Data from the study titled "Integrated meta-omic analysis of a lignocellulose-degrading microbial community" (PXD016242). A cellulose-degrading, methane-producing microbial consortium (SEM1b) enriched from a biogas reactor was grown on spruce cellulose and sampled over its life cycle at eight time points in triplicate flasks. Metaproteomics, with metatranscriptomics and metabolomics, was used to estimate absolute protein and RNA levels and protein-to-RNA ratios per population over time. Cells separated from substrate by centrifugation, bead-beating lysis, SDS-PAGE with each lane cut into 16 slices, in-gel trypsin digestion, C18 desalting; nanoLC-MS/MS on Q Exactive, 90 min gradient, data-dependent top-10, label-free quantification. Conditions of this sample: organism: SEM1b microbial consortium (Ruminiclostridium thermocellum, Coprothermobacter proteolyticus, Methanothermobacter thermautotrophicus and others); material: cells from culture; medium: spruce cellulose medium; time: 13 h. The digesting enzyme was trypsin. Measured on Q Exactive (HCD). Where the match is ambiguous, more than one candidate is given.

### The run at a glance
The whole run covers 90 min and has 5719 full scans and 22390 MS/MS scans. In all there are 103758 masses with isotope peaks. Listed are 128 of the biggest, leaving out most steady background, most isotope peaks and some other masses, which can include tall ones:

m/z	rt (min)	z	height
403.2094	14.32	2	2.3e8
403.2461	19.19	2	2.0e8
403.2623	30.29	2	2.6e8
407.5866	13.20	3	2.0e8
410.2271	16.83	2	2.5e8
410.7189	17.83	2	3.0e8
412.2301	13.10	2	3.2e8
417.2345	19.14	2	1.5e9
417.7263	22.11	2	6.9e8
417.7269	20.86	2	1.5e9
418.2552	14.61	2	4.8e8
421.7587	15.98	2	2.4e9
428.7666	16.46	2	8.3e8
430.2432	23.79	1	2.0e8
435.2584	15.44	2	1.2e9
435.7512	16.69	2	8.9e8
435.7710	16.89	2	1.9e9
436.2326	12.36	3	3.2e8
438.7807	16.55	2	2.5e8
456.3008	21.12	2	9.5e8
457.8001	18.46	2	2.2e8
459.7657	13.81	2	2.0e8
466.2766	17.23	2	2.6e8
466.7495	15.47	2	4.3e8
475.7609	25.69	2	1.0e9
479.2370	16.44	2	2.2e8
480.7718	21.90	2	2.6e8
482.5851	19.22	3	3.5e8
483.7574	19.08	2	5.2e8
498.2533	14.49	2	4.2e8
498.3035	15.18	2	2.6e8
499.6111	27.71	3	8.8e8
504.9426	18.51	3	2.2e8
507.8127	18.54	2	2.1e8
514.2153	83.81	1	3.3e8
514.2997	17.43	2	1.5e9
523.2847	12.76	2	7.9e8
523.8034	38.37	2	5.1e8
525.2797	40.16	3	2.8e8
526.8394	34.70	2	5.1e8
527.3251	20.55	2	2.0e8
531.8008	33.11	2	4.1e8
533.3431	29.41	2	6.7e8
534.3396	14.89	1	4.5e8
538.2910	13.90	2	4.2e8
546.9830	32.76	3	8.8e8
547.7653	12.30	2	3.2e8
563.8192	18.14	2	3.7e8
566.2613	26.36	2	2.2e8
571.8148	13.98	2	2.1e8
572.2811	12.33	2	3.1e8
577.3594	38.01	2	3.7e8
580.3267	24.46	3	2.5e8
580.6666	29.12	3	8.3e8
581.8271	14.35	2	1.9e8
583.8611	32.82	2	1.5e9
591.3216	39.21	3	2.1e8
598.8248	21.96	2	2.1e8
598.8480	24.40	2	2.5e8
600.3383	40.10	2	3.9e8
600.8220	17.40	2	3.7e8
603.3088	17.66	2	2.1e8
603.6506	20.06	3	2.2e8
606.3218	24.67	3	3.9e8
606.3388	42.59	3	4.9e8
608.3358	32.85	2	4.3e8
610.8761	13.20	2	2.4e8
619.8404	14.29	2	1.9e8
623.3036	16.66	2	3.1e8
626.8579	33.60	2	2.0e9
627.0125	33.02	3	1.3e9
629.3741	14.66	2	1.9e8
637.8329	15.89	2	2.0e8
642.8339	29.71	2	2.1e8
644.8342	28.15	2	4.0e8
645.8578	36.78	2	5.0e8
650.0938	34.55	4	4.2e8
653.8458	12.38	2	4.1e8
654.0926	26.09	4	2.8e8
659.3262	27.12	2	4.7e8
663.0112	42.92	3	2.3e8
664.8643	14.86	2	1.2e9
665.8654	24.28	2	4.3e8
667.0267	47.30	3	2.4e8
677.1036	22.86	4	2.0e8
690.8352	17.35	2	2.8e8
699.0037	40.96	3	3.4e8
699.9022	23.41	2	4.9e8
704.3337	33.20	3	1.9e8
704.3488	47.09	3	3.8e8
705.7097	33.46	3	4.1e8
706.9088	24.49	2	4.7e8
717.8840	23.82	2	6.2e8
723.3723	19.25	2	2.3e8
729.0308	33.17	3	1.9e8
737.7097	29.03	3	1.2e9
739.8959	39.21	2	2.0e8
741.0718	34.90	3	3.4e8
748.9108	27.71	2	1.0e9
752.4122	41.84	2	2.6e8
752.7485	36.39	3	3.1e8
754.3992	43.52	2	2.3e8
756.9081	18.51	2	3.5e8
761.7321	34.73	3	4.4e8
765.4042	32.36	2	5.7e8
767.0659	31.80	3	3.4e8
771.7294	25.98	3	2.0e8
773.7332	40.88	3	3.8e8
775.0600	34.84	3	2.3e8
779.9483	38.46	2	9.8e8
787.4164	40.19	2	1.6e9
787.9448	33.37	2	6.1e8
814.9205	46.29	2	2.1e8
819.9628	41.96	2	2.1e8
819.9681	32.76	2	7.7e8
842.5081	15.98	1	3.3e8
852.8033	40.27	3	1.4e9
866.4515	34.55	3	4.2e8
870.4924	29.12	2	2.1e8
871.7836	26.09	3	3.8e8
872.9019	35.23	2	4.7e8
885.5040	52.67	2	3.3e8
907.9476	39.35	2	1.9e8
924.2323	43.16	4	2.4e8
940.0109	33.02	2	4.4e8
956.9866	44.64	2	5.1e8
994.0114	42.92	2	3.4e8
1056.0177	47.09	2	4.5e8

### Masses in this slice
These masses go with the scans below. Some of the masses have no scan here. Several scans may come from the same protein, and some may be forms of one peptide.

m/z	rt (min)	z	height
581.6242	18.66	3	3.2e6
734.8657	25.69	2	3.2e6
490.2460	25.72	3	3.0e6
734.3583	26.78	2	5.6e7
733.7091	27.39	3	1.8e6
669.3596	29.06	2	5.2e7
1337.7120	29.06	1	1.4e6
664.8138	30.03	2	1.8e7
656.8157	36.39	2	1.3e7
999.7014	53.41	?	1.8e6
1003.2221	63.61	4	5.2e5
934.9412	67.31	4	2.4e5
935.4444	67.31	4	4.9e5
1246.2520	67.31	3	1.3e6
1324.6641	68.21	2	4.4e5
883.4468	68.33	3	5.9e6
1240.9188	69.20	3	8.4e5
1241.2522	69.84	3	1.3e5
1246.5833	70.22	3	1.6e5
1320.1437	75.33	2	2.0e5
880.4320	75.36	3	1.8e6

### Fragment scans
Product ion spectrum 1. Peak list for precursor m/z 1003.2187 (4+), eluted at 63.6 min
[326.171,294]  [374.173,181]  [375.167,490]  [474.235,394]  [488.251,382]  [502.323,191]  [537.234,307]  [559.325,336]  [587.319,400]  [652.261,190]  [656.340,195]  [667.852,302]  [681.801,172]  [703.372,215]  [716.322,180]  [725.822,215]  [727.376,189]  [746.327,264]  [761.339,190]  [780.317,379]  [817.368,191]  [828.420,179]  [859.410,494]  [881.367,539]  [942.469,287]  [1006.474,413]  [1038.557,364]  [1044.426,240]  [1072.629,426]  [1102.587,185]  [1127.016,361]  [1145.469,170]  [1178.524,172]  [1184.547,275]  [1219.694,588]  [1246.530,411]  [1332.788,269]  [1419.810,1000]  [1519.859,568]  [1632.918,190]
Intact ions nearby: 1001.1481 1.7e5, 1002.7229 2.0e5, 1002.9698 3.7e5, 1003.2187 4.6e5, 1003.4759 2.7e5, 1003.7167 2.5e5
Putative peptide: DRNTC[Carbamidomethyl]VLFGDGSGAALLGPVEEGYGIITTYTGADGEM[Oxidation]GK with an M+2 precursor
Est. probability: 0.90
Other contenders: none
From: Beta-ketoacyl-[acyl-carrier-protein] synthase III (fabH, A3DDZ1, Acetivibrio thermocellus)
Peak annotations: y9 881.367, b7 859.410, b8 1006.474, y12 1246.530, internal TC[Carbamidomethyl]VL 474.235, y8 780.317, y5 537.234, internal PVE 326.171, b19-H2O++ 942.469, b6 746.327, y10 1044.426, b14++ 725.822, y9-CH4SO 817.368, b15++ 761.339, y6 652.261, y8-CH4SO 716.322, b10 1178.524, y11 1145.469

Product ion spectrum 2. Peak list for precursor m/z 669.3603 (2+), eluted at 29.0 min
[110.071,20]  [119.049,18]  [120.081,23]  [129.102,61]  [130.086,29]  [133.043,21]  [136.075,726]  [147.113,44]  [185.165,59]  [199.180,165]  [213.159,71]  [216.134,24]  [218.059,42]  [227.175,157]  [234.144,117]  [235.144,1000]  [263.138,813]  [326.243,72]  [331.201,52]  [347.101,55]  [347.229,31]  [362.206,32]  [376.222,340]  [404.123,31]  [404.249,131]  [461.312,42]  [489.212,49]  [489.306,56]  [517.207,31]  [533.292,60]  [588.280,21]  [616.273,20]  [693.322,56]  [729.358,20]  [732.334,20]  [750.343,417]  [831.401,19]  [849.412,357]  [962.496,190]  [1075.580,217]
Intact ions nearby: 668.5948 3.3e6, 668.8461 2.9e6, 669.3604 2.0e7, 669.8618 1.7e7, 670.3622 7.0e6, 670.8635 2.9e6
Putative peptide: YVLLVGC[Carbamidomethyl]EGLSK
Est. probability: 0.99
Other contenders: none
From: Beta-ketoacyl-[acyl-carrier-protein] synthase III (fabH, A3DDZ1, Acetivibrio thermocellus)
Peak annotations: a2 235.144, b2 263.138, imm(Y) 136.075, y7 750.343, y8 849.412, b3 376.222, y10 1075.580, y9 962.496, internal LL-CO 199.180, internal LL 227.175, y4 404.249, y2 234.144, internal VLL 326.243, internal VL 213.159, y1-H2O 129.102, y5 533.292, internal VL-CO 185.165, b4 489.306, y6 693.322, internal GC[Carbamidomethyl]E 347.101, y1 147.113, a4 461.312, internal GC[Carbamidomethyl] 218.059, y3 347.229, internal GC[Carbamidomethyl]EG 404.123, y1-NH3 130.086, y2-H2O 216.134, imm(C(cam)) 133.043, y7-H2O 732.334, y8-H2O 831.401

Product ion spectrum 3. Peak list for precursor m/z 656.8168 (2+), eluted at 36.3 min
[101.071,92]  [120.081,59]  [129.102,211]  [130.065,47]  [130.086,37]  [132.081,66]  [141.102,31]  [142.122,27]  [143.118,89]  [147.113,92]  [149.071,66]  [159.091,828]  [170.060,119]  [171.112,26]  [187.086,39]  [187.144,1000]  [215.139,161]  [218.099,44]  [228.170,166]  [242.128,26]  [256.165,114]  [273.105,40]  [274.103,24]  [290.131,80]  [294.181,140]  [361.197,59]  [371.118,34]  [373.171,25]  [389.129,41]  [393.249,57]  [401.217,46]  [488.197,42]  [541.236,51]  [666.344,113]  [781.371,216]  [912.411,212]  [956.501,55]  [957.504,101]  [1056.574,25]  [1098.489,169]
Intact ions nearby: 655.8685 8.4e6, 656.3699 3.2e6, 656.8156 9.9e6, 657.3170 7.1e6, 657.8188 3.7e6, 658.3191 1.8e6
Putative peptide: TLWMDGSEVFK
Est. probability: 0.99
Other contenders: none
From: Beta-ketoacyl-[acyl-carrier-protein] synthase III (fabH, A3DDZ1, Acetivibrio thermocellus)
Peak annotations: a2 187.144, imm(W) 159.091, y7 781.371, y8 912.411, y1-H2O 129.102, y9 1098.489, b2 215.139, y2 294.181, y6 666.344, y1 147.113, imm(F) 120.081, y3 393.249, y9-NH3++ 541.236, b3 401.217, internal DGSE 389.129, y1-NH3 130.086, internal GSEV 373.171, internal GSE 274.103

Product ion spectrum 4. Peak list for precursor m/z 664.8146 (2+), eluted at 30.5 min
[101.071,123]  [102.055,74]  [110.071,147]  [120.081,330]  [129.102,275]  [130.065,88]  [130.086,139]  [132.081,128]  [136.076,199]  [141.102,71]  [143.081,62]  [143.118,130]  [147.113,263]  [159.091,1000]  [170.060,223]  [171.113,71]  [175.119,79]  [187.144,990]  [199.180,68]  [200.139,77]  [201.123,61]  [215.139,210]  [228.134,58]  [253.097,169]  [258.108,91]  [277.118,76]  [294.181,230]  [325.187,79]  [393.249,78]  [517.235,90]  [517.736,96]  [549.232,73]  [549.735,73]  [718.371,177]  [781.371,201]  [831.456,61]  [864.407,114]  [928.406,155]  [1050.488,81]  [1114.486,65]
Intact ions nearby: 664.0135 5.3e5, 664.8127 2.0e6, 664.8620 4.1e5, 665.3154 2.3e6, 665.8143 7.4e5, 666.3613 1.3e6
Relative to scan 3, the neutral mass is about 16.00 Da heavier. Recurring here: that scan's b2, y1, y2, y3 and y7. Moved by the same mass: that scan's y8 to 928.406, y9 to 1114.486.
Putative peptide: TLWM[Oxidation]DGSEVFK
Est. probability: 0.99
Other contenders: none
From: Beta-ketoacyl-[acyl-carrier-protein] synthase III (fabH, A3DDZ1, Acetivibrio thermocellus)
Peak annotations: imm(W) 159.091, a2 187.144, imm(F) 120.081, y1-H2O 129.102, y1 147.113, y2 294.181, b2 215.139, y7 781.371, y8 928.406, y1-NH3 130.086, y8-CH4SO 864.407, y9-CH4SO 1050.488, y3 393.249, imm(E) 102.055, y9-NH3++ M+1 549.735, y9-NH3++ 549.232, y9 1114.486

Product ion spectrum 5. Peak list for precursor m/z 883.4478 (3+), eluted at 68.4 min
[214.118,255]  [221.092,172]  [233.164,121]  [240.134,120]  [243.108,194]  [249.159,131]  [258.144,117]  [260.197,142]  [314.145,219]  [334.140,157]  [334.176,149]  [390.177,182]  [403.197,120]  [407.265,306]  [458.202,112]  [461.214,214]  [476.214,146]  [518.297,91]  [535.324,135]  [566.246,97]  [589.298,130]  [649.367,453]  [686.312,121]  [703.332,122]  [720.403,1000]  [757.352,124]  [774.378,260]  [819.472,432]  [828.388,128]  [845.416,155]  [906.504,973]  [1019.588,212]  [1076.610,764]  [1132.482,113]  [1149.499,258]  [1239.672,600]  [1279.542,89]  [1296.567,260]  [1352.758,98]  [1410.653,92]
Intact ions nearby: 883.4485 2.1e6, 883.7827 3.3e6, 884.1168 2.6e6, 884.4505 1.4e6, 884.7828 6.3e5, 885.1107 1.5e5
Putative peptide: AAAFDLNAAC[Carbamidomethyl]SGFIYGLSVANQFIK
Est. probability: 0.99
Other contenders: none
From: Beta-ketoacyl-[acyl-carrier-protein] synthase III (fabH, A3DDZ1, Acetivibrio thermocellus)
Peak annotations: y6 720.403, y8 906.504, y10 1076.610, y11 1239.672, y5 649.367, y7 819.472, y3 407.265, b8 774.378, b13 1296.567, b12 1149.499, b3 214.118, internal ANQ 314.145, internal ANQF 461.214, y9 1019.588, internal NQ 243.108, internal NQF 390.177, internal YG 221.092, internal AFD 334.140, b9 845.416, internal IYG 334.176, b5 476.214, y2 260.197, y4 535.324, b6 589.298, b9-NH3 828.388, b8-NH3 757.352, b7-NH3 686.312, internal GLS-H2O 240.134, internal GLS 258.144, b12-NH3 1132.482, b5-H2O 458.202, y12 1352.758, y4-NH3 518.297, b13-NH3 1279.542

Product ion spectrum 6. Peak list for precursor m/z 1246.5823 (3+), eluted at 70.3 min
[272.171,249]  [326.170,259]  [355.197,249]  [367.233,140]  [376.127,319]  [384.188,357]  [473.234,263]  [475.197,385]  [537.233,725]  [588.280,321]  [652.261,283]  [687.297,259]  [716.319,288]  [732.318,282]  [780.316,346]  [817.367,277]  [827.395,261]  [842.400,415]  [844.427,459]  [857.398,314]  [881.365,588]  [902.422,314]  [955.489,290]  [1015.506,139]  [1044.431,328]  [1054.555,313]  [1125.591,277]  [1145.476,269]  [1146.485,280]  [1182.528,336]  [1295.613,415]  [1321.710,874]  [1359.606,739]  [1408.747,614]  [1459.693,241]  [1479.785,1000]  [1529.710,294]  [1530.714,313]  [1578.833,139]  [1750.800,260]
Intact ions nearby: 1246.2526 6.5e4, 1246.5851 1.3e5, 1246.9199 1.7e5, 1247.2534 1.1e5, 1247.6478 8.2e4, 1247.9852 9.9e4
Putative peptide: NTC[Carbamidomethyl]VLFGDGSGAALLGPVEEGYGIITTYTGADGEM[Oxidation]GK with an M+1 precursor
Est. probability: 0.90
Other contenders: none
From: Beta-ketoacyl-[acyl-carrier-protein] synthase III (fabH, A3DDZ1, Acetivibrio thermocellus)
Peak annotations: y13 1359.606, y5 537.233, y9 881.365, y13-CH4SO 1295.613, b4 475.197, y8 780.316, y12-CH4SO 1182.528, y10 1044.431, b5 588.280, b3 376.127, y15 M+1 1530.714, y15 1529.710, y8-CH4SO 716.319, y6 652.261, y11 M+1 1146.485, y9-CH4SO 817.367, y11 1145.476, y5-CH4SO 473.234, internal PVE 326.170, b15-NH3 1459.693, internal LGPV 367.233

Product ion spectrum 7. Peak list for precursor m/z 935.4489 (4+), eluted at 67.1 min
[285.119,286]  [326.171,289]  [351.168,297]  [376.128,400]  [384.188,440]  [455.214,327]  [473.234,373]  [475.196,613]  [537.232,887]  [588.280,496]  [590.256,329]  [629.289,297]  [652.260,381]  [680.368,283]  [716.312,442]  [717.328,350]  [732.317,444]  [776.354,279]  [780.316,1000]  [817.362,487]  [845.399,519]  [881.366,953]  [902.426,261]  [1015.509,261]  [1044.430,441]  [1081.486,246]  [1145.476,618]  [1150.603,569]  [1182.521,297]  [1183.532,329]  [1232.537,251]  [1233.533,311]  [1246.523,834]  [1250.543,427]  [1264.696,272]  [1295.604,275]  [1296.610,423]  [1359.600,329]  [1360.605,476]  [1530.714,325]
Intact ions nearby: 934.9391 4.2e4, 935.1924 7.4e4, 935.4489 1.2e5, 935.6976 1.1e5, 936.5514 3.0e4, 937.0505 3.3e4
Putative peptide: NTC[Carbamidomethyl]VLFGDGSGAALLGPVEEGYGIITTYTGADGEM[Oxidation]GK with an M+2 precursor
Est. probability: 0.90
Other contenders: none
From: Beta-ketoacyl-[acyl-carrier-protein] synthase III (fabH, A3DDZ1, Acetivibrio thermocellus)
Peak annotations: y8 780.316, y9 881.366, y5 537.232, y12 1246.523, y11 1145.476, b4 475.196, b5 588.280, y9-CH4SO 817.362, y13 M+1 1360.605, y10 1044.430, b13 1250.543, y13-CH4SO M+1 1296.610, b3 376.128, y6 652.260, y5-CH4SO 473.234, y12-CH4SO M+1 1183.532, y13 1359.600, internal PVEE 455.214, b13-H2O M+1 1233.533, y3 351.168, y12-CH4SO 1182.521, internal PVE 326.171, y13-CH4SO 1295.604, b13-H2O 1232.537

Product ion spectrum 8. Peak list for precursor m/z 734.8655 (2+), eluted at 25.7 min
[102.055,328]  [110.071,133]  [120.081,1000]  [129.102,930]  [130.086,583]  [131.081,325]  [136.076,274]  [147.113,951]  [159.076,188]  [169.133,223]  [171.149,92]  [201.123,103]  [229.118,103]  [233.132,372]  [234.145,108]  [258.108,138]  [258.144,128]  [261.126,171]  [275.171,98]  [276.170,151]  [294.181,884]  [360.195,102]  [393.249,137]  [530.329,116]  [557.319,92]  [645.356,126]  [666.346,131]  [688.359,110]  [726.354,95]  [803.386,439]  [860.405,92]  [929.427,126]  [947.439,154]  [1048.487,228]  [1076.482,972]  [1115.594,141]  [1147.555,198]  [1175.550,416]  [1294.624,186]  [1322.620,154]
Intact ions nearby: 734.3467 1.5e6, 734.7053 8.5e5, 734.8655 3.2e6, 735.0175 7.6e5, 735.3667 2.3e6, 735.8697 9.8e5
Against scan 3, this peptide measures about 156.10 Da heavier. The peaks in common include scan 3's y1, y2, y3 and y6. Moved by the same mass: that scan's b3 to 557.319 (b4 here).
Putative peptide: RTLWMDGSEVFK
Est. probability: 0.99
Other contenders: none
From: Beta-ketoacyl-[acyl-carrier-protein] synthase III (fabH, A3DDZ1, Acetivibrio thermocellus)
Peak annotations: imm(F) 120.081, b9 1076.482, y1 147.113, y1-H2O 129.102, y2 294.181, y1-NH3 130.086, b6 803.386, b10 1175.550, imm(E) 102.055, a9 1048.487, a10 1147.555, a11 1294.624, b11 1322.620, b8 947.439, y2-H2O 276.170, y3 393.249, y6 666.346, b8-H2O 929.427, b5 688.359, internal EV-CO 201.123, internal EV 229.118, p-NH3++ 726.354, b4 557.319, b7 860.405

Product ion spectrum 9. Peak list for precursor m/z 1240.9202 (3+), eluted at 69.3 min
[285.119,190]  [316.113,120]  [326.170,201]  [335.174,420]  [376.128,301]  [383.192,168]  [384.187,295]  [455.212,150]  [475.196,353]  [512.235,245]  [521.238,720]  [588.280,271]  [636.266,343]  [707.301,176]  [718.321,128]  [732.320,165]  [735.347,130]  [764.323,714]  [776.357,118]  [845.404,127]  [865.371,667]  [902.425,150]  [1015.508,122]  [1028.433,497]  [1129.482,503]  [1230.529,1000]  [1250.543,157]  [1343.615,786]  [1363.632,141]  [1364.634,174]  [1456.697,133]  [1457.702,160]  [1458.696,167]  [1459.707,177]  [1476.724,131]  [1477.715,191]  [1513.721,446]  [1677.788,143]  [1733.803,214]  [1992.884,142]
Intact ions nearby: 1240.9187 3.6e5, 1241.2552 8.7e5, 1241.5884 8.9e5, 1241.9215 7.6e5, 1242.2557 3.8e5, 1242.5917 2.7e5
Putative peptide: NTC[Carbamidomethyl]VLFGDGSGAALLGPVEEGYGIITTYTGADGEMGK
Est. probability: 0.99
Other contenders: none
From: Beta-ketoacyl-[acyl-carrier-protein] synthase III (fabH, A3DDZ1, Acetivibrio thermocellus)
Peak annotations: y12 1230.529, y13 1343.615, y5 521.238, y8 764.323, y9 865.371, y11 1129.482, y10 1028.433, y15 1513.721, y3 335.174, b4 475.196, y6 636.266, b3 376.128, b5 588.280, internal PVEEG 512.235, y17 1733.803, internal PVE 326.170, b15 M+1 1477.715, b15-H2O M+1 1459.707, y7 707.301, b14 M+1 1364.634, internal GPVE 383.192, b15-H2O 1458.696, y14 M+1 1457.702, b13 1250.543, internal PVEE 455.212, b14 1363.632, y14 1456.697, b15 1476.724, b6 735.347, b6-NH3 718.321, internal EEG 316.113

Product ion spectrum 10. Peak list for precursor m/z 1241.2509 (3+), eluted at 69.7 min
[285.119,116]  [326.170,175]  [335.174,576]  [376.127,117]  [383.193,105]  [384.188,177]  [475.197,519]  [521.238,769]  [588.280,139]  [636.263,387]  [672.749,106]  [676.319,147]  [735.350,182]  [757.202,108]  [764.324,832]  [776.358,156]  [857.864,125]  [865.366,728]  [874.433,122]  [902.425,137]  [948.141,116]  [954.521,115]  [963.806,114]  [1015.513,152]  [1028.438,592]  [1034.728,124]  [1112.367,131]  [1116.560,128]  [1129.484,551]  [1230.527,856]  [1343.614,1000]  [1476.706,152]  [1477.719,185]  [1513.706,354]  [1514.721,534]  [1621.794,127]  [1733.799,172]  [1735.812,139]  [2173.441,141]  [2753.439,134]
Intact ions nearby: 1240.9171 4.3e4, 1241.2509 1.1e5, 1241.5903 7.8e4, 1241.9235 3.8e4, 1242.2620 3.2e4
Putative peptide: NTC[Carbamidomethyl]VLFGDGSGAALLGPVEEGYGIITTYTGADGEMGK with an M+1 precursor
Est. probability: 0.90
Other contenders: none
From: Beta-ketoacyl-[acyl-carrier-protein] synthase III (fabH, A3DDZ1, Acetivibrio thermocellus)
Peak annotations: y13 1343.614, y12 1230.527, y8 764.324, y5 521.238, y9 865.366, y10 1028.438, y3 335.174, y11 1129.484, y15 M+1 1514.721, b4 475.197, y6 636.263, y15 1513.706, b15 M+1 1477.719, b6 735.350, internal PVE 326.170, y17 1733.799, b15 1476.706, b5 588.280, b3 376.127, internal GPVE 383.193

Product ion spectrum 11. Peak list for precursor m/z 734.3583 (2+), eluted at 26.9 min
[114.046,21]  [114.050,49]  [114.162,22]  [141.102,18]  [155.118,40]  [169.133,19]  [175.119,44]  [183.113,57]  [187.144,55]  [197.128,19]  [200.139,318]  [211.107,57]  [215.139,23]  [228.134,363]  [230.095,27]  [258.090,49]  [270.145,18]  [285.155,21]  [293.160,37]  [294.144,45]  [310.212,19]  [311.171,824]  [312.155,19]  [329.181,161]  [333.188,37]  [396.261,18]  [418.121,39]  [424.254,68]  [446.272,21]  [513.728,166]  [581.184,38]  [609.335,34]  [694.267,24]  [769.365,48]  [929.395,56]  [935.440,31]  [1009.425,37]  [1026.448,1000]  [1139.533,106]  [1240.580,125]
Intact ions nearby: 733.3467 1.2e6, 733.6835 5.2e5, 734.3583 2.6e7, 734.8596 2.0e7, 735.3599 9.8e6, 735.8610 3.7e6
Putative peptide: NLTIPC[Carbamidomethyl]C[Carbamidomethyl]YIASR
Est. probability: 0.99
Other contenders: none
From: Beta-ketoacyl-[acyl-carrier-protein] synthase III (fabH, A3DDZ1, Acetivibrio thermocellus)
Peak annotations: y8 1026.448, b3-H2O 311.171, b2 228.134, a2 200.139, y8++ 513.728, b3 329.181, y10 1240.580, y9 1139.533, b4-H2O 424.254, b2-NH3 211.107, y7 929.395, internal LT-CO 187.144, internal PC[Carbamidomethyl] 258.090, y6 769.365, y1 175.119, internal PC[Carbamidomethyl]C[Carbamidomethyl] 418.121, internal PC[Carbamidomethyl]C[Carbamidomethyl]Y 581.184, y3 333.188, y8-NH3 1009.425, y5 609.335, internal PC[Carbamidomethyl]-CO 230.095, internal PC[Carbamidomethyl]C[Carbamidomethyl]YI 694.267, internal LT 215.139, y4 446.272, b3-NH3 312.155, internal LT-H2O 197.128

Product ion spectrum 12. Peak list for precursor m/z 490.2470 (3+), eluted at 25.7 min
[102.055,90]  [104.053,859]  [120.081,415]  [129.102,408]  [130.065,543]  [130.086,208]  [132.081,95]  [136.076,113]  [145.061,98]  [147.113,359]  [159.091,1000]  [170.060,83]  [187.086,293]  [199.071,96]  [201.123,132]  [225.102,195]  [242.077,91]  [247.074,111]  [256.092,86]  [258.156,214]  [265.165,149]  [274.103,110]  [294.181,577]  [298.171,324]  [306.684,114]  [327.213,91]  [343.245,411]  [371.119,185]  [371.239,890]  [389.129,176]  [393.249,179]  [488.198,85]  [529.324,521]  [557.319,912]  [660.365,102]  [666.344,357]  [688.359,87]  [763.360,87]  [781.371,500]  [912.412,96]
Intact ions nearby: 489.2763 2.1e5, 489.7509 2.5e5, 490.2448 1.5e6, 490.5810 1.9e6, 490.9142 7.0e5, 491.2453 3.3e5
Same neutral mass as scan 8, in a different charge state and at about the same time. The peaks in common include that scan's b4, b5, y1, y2, y3 and y6.
Putative peptide: RTLWMDGSEVFK
Est. probability: 0.99
Other contenders: none
From: Beta-ketoacyl-[acyl-carrier-protein] synthase III (fabH, A3DDZ1, Acetivibrio thermocellus)
Peak annotations: imm(W) 159.091, b4 557.319, b3 371.239, imm(M) 104.053, y2 294.181, a4 529.324, y7 781.371, imm(F) 120.081, a3 343.245, y1-H2O 129.102, y1 147.113, y6 666.344, b2 258.156, y1-NH3 130.086, y3 393.249, internal DGSE 389.129, internal MD 247.074, internal GSE 274.103, a5 660.365, internal GS 145.061, y8 912.412, imm(E) 102.055, y7-H2O 763.360, b5 688.359, internal GSE-H2O 256.092

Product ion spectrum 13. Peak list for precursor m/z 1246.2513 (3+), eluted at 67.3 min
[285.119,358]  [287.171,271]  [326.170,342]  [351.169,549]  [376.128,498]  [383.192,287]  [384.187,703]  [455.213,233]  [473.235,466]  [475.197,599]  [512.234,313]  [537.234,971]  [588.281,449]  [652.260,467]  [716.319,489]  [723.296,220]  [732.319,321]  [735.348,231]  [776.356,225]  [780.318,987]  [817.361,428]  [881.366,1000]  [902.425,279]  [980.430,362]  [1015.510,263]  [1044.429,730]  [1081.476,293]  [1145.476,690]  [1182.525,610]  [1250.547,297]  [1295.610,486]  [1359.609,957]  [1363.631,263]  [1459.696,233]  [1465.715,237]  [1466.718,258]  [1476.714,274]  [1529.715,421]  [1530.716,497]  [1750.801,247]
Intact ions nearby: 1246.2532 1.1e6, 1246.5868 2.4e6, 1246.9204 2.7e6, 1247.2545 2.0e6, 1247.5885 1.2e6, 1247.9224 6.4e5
Compared with scan 9, this peptide measures about 15.99 Da heavier. Recurring here: scan 9's b3, b4, b5, b6, b13, b14 and b15. Moved by the same mass: that scan's y3 to 351.169, y5 to 537.234, y6 to 652.260, y7 to 723.296, y8 to 780.318.
Putative peptide: NTC[Carbamidomethyl]VLFGDGSGAALLGPVEEGYGIITTYTGADGEM[Oxidation]GK
Est. probability: 0.90
Other contenders: none
From: Beta-ketoacyl-[acyl-carrier-protein] synthase III (fabH, A3DDZ1, Acetivibrio thermocellus)
Peak annotations: y9 881.366, y8 780.318, y5 537.234, y13 1359.609, y10 1044.429, y11 1145.476, y12-CH4SO 1182.525, b4 475.197, y3 351.169, b3 376.128, y15 M+1 1530.716, y8-CH4SO 716.319, y13-CH4SO 1295.610, y6 652.260, y5-CH4SO 473.235, b5 588.281, y15 1529.715, y10-CH4SO 980.430, internal PVE 326.170, internal PVEEG 512.234, b13 1250.547, y11-CH4SO 1081.476, internal GPVE 383.192, b15 1476.714, y3-CH4SO 287.171, b14 1363.631, y15-CH4SO M+1 1466.718, y15-CH4SO 1465.715, b15-NH3 1459.696, internal PVEE 455.213, b6 735.348, y7 723.296

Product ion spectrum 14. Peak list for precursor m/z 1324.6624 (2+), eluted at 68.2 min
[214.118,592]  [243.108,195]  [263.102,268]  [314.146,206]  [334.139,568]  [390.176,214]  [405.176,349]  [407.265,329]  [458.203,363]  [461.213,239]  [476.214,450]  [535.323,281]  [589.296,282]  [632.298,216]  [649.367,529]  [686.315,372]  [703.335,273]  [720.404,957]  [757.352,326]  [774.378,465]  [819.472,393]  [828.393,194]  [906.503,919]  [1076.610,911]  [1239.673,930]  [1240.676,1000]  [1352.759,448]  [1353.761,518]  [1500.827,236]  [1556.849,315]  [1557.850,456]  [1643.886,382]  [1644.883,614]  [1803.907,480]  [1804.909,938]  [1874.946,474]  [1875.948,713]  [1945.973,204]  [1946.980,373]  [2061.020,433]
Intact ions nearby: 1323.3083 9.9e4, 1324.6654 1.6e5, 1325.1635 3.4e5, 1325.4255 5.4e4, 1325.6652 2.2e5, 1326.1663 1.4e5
The same neutral mass as scan 5, at another charge and at about the same time. Recurring here: scan 5's y4, y5, y6, y7, y8, y10, y11 and y12.
Putative peptide: AAAFDLNAAC[Carbamidomethyl]SGFIYGLSVANQFIK
Est. probability: 0.99
Other contenders: none
From: Beta-ketoacyl-[acyl-carrier-protein] synthase III (fabH, A3DDZ1, Acetivibrio thermocellus)
Peak annotations: y11 M+1 1240.676, y6 720.404, y16 M+1 1804.909, y11 1239.673, y8 906.503, y10 1076.610, y17 M+1 1875.948, y15 M+1 1644.883, b3 214.118, internal AFD 334.139, y5 649.367, y12 M+1 1353.761, y16 1803.907, y17 1874.946, b8 774.378, y14 M+1 1557.850, b5 476.214, y12 1352.759, y7 819.472, y15 1643.886, y18 M+1 1946.980, b7-NH3 686.315, b5-H2O 458.203, internal AAFD 405.176, y3 407.265, b8-NH3 757.352, y14 1556.849, b6 589.296, y4 535.323, b7 703.335, internal FD 263.102, internal ANQF 461.213, internal NQF 390.176, internal ANQ 314.146, y18 1945.973, internal NQ 243.108, b9-NH3 828.393

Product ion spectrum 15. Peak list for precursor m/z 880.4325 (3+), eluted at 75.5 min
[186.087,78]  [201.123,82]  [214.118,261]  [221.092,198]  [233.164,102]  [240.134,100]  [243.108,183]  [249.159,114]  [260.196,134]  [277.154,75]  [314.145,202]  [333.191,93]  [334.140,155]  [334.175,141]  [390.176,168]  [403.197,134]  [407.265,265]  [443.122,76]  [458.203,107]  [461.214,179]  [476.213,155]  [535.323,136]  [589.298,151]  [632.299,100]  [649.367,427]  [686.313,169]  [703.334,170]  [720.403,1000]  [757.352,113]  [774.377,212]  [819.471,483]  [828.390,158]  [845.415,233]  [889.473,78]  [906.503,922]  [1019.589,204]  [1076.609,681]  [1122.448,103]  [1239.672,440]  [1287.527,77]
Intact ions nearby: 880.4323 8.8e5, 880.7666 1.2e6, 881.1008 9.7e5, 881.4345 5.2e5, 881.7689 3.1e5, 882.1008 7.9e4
Relative to scan 14, the neutral mass is about 9.03 Da lighter. Shared peaks include scan 14's y3, y4, y5, y6, y7, y8, y10 and y11.
Putative peptide: AAAFDLNAAC[Trioxidation]SGFIYGLSVANQFIK
Est. probability: 0.85
Other contenders: none
From: Beta-ketoacyl-[acyl-carrier-protein] synthase III (fabH, A3DDZ1, Acetivibrio thermocellus)
Peak annotations: y6 720.403, y8 906.503, y10 1076.609, y7 819.471, y11 1239.672, y5 649.367, y3 407.265, b3 214.118, b9 845.415, b8 774.377, y9 1019.589, internal ANQ 314.145, internal YG 221.092, internal NQ 243.108, internal ANQF 461.214, b7 703.334, b7-NH3 686.313, internal NQF 390.176, b9-NH3 828.390, internal AFD 334.140, b5 476.213, b6 589.298, internal IYG 334.175, y4 535.323, y2 260.196, internal IY-CO 249.159, b8-NH3 757.352, b5-H2O 458.203, b12-H2O 1122.448, internal LS 201.123, internal NA 186.087, y8-NH3 889.473, b13 1287.527, internal C[Trioxidation]SGF 443.122, internal IY 277.154

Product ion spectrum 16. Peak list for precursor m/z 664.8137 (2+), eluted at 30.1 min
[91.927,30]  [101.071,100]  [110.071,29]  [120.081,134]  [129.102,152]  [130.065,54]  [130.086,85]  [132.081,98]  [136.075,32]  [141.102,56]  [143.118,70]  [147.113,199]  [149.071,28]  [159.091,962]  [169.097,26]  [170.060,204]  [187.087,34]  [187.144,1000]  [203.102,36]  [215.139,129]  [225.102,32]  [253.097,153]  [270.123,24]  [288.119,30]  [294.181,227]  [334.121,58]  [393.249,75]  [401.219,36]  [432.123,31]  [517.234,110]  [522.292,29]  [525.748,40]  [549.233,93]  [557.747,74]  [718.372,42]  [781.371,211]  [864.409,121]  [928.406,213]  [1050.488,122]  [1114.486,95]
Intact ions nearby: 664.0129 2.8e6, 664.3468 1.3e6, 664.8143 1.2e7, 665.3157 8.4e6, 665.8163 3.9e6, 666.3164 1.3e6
The same precursor as scan 4 and at about the same time. Recurring here: scan 4's b2, y1, y2, y3, y7, y8 and y9.
Putative peptide: TLWM[Oxidation]DGSEVFK
Est. probability: 0.99
Other contenders: none
From: Beta-ketoacyl-[acyl-carrier-protein] synthase III (fabH, A3DDZ1, Acetivibrio thermocellus)
Peak annotations: a2 187.144, imm(W) 159.091, y2 294.181, y8 928.406, y7 781.371, y1 147.113, y1-H2O 129.102, imm(F) 120.081, b2 215.139, y9-CH4SO 1050.488, y8-CH4SO 864.409, y9 1114.486, y9-NH3++ 549.233, y1-NH3 130.086, y3 393.249, y9++ 557.747, internal WM[Oxidation] 334.121, y9-CH4SO++ 525.748, b3 401.219, y4 522.292

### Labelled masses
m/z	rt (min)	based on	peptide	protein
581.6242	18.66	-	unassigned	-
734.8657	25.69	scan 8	RTLWMDGSEVFK	fabH
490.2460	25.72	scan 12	RTLWMDGSEVFK	fabH
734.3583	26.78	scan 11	NLTIPC[Carbamidomethyl]C[Carbamidomethyl]YIASR	fabH
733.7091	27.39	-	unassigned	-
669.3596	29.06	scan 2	YVLLVGC[Carbamidomethyl]EGLSK	fabH
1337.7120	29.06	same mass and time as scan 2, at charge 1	YVLLVGC[Carbamidomethyl]EGLSK	fabH
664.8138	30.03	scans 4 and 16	TLWM[Oxidation]DGSEVFK	fabH
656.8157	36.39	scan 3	TLWMDGSEVFK	fabH
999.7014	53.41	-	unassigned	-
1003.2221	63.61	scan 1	DRNTC[Carbamidomethyl]VLFGDGSGAALLGPVEEGYGIITTYTGADGEM[Oxidation]GK with an M+2 precursor	fabH
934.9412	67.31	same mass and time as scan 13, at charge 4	NTC[Carbamidomethyl]VLFGDGSGAALLGPVEEGYGIITTYTGADGEM[Oxidation]GK	fabH
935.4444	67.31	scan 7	NTC[Carbamidomethyl]VLFGDGSGAALLGPVEEGYGIITTYTGADGEM[Oxidation]GK with an M+2 precursor	fabH
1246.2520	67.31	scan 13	NTC[Carbamidomethyl]VLFGDGSGAALLGPVEEGYGIITTYTGADGEM[Oxidation]GK	fabH
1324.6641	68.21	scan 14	AAAFDLNAAC[Carbamidomethyl]SGFIYGLSVANQFIK	fabH
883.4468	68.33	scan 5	AAAFDLNAAC[Carbamidomethyl]SGFIYGLSVANQFIK	fabH
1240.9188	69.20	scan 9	NTC[Carbamidomethyl]VLFGDGSGAALLGPVEEGYGIITTYTGADGEMGK	fabH
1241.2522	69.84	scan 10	NTC[Carbamidomethyl]VLFGDGSGAALLGPVEEGYGIITTYTGADGEMGK with an M+1 precursor	fabH
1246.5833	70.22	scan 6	NTC[Carbamidomethyl]VLFGDGSGAALLGPVEEGYGIITTYTGADGEM[Oxidation]GK with an M+1 precursor	fabH
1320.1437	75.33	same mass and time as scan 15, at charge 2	AAAFDLNAAC[Trioxidation]SGFIYGLSVANQFIK	fabH
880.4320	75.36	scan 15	AAAFDLNAAC[Trioxidation]SGFIYGLSVANQFIK	fabH

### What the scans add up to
- Scans 1, 2, 3, 4, 5, 6, 7, 8, 9, 10, 11, 12, 13, 14, 15 and 16: 7 peptides of Beta-ketoacyl-[acyl-carrier-protein] synthase III (fabH, A3DDZ1, Acetivibrio thermocellus). These scans cover residues 107-131, 137-148, 154-204 and 215-226 of its 331 residues.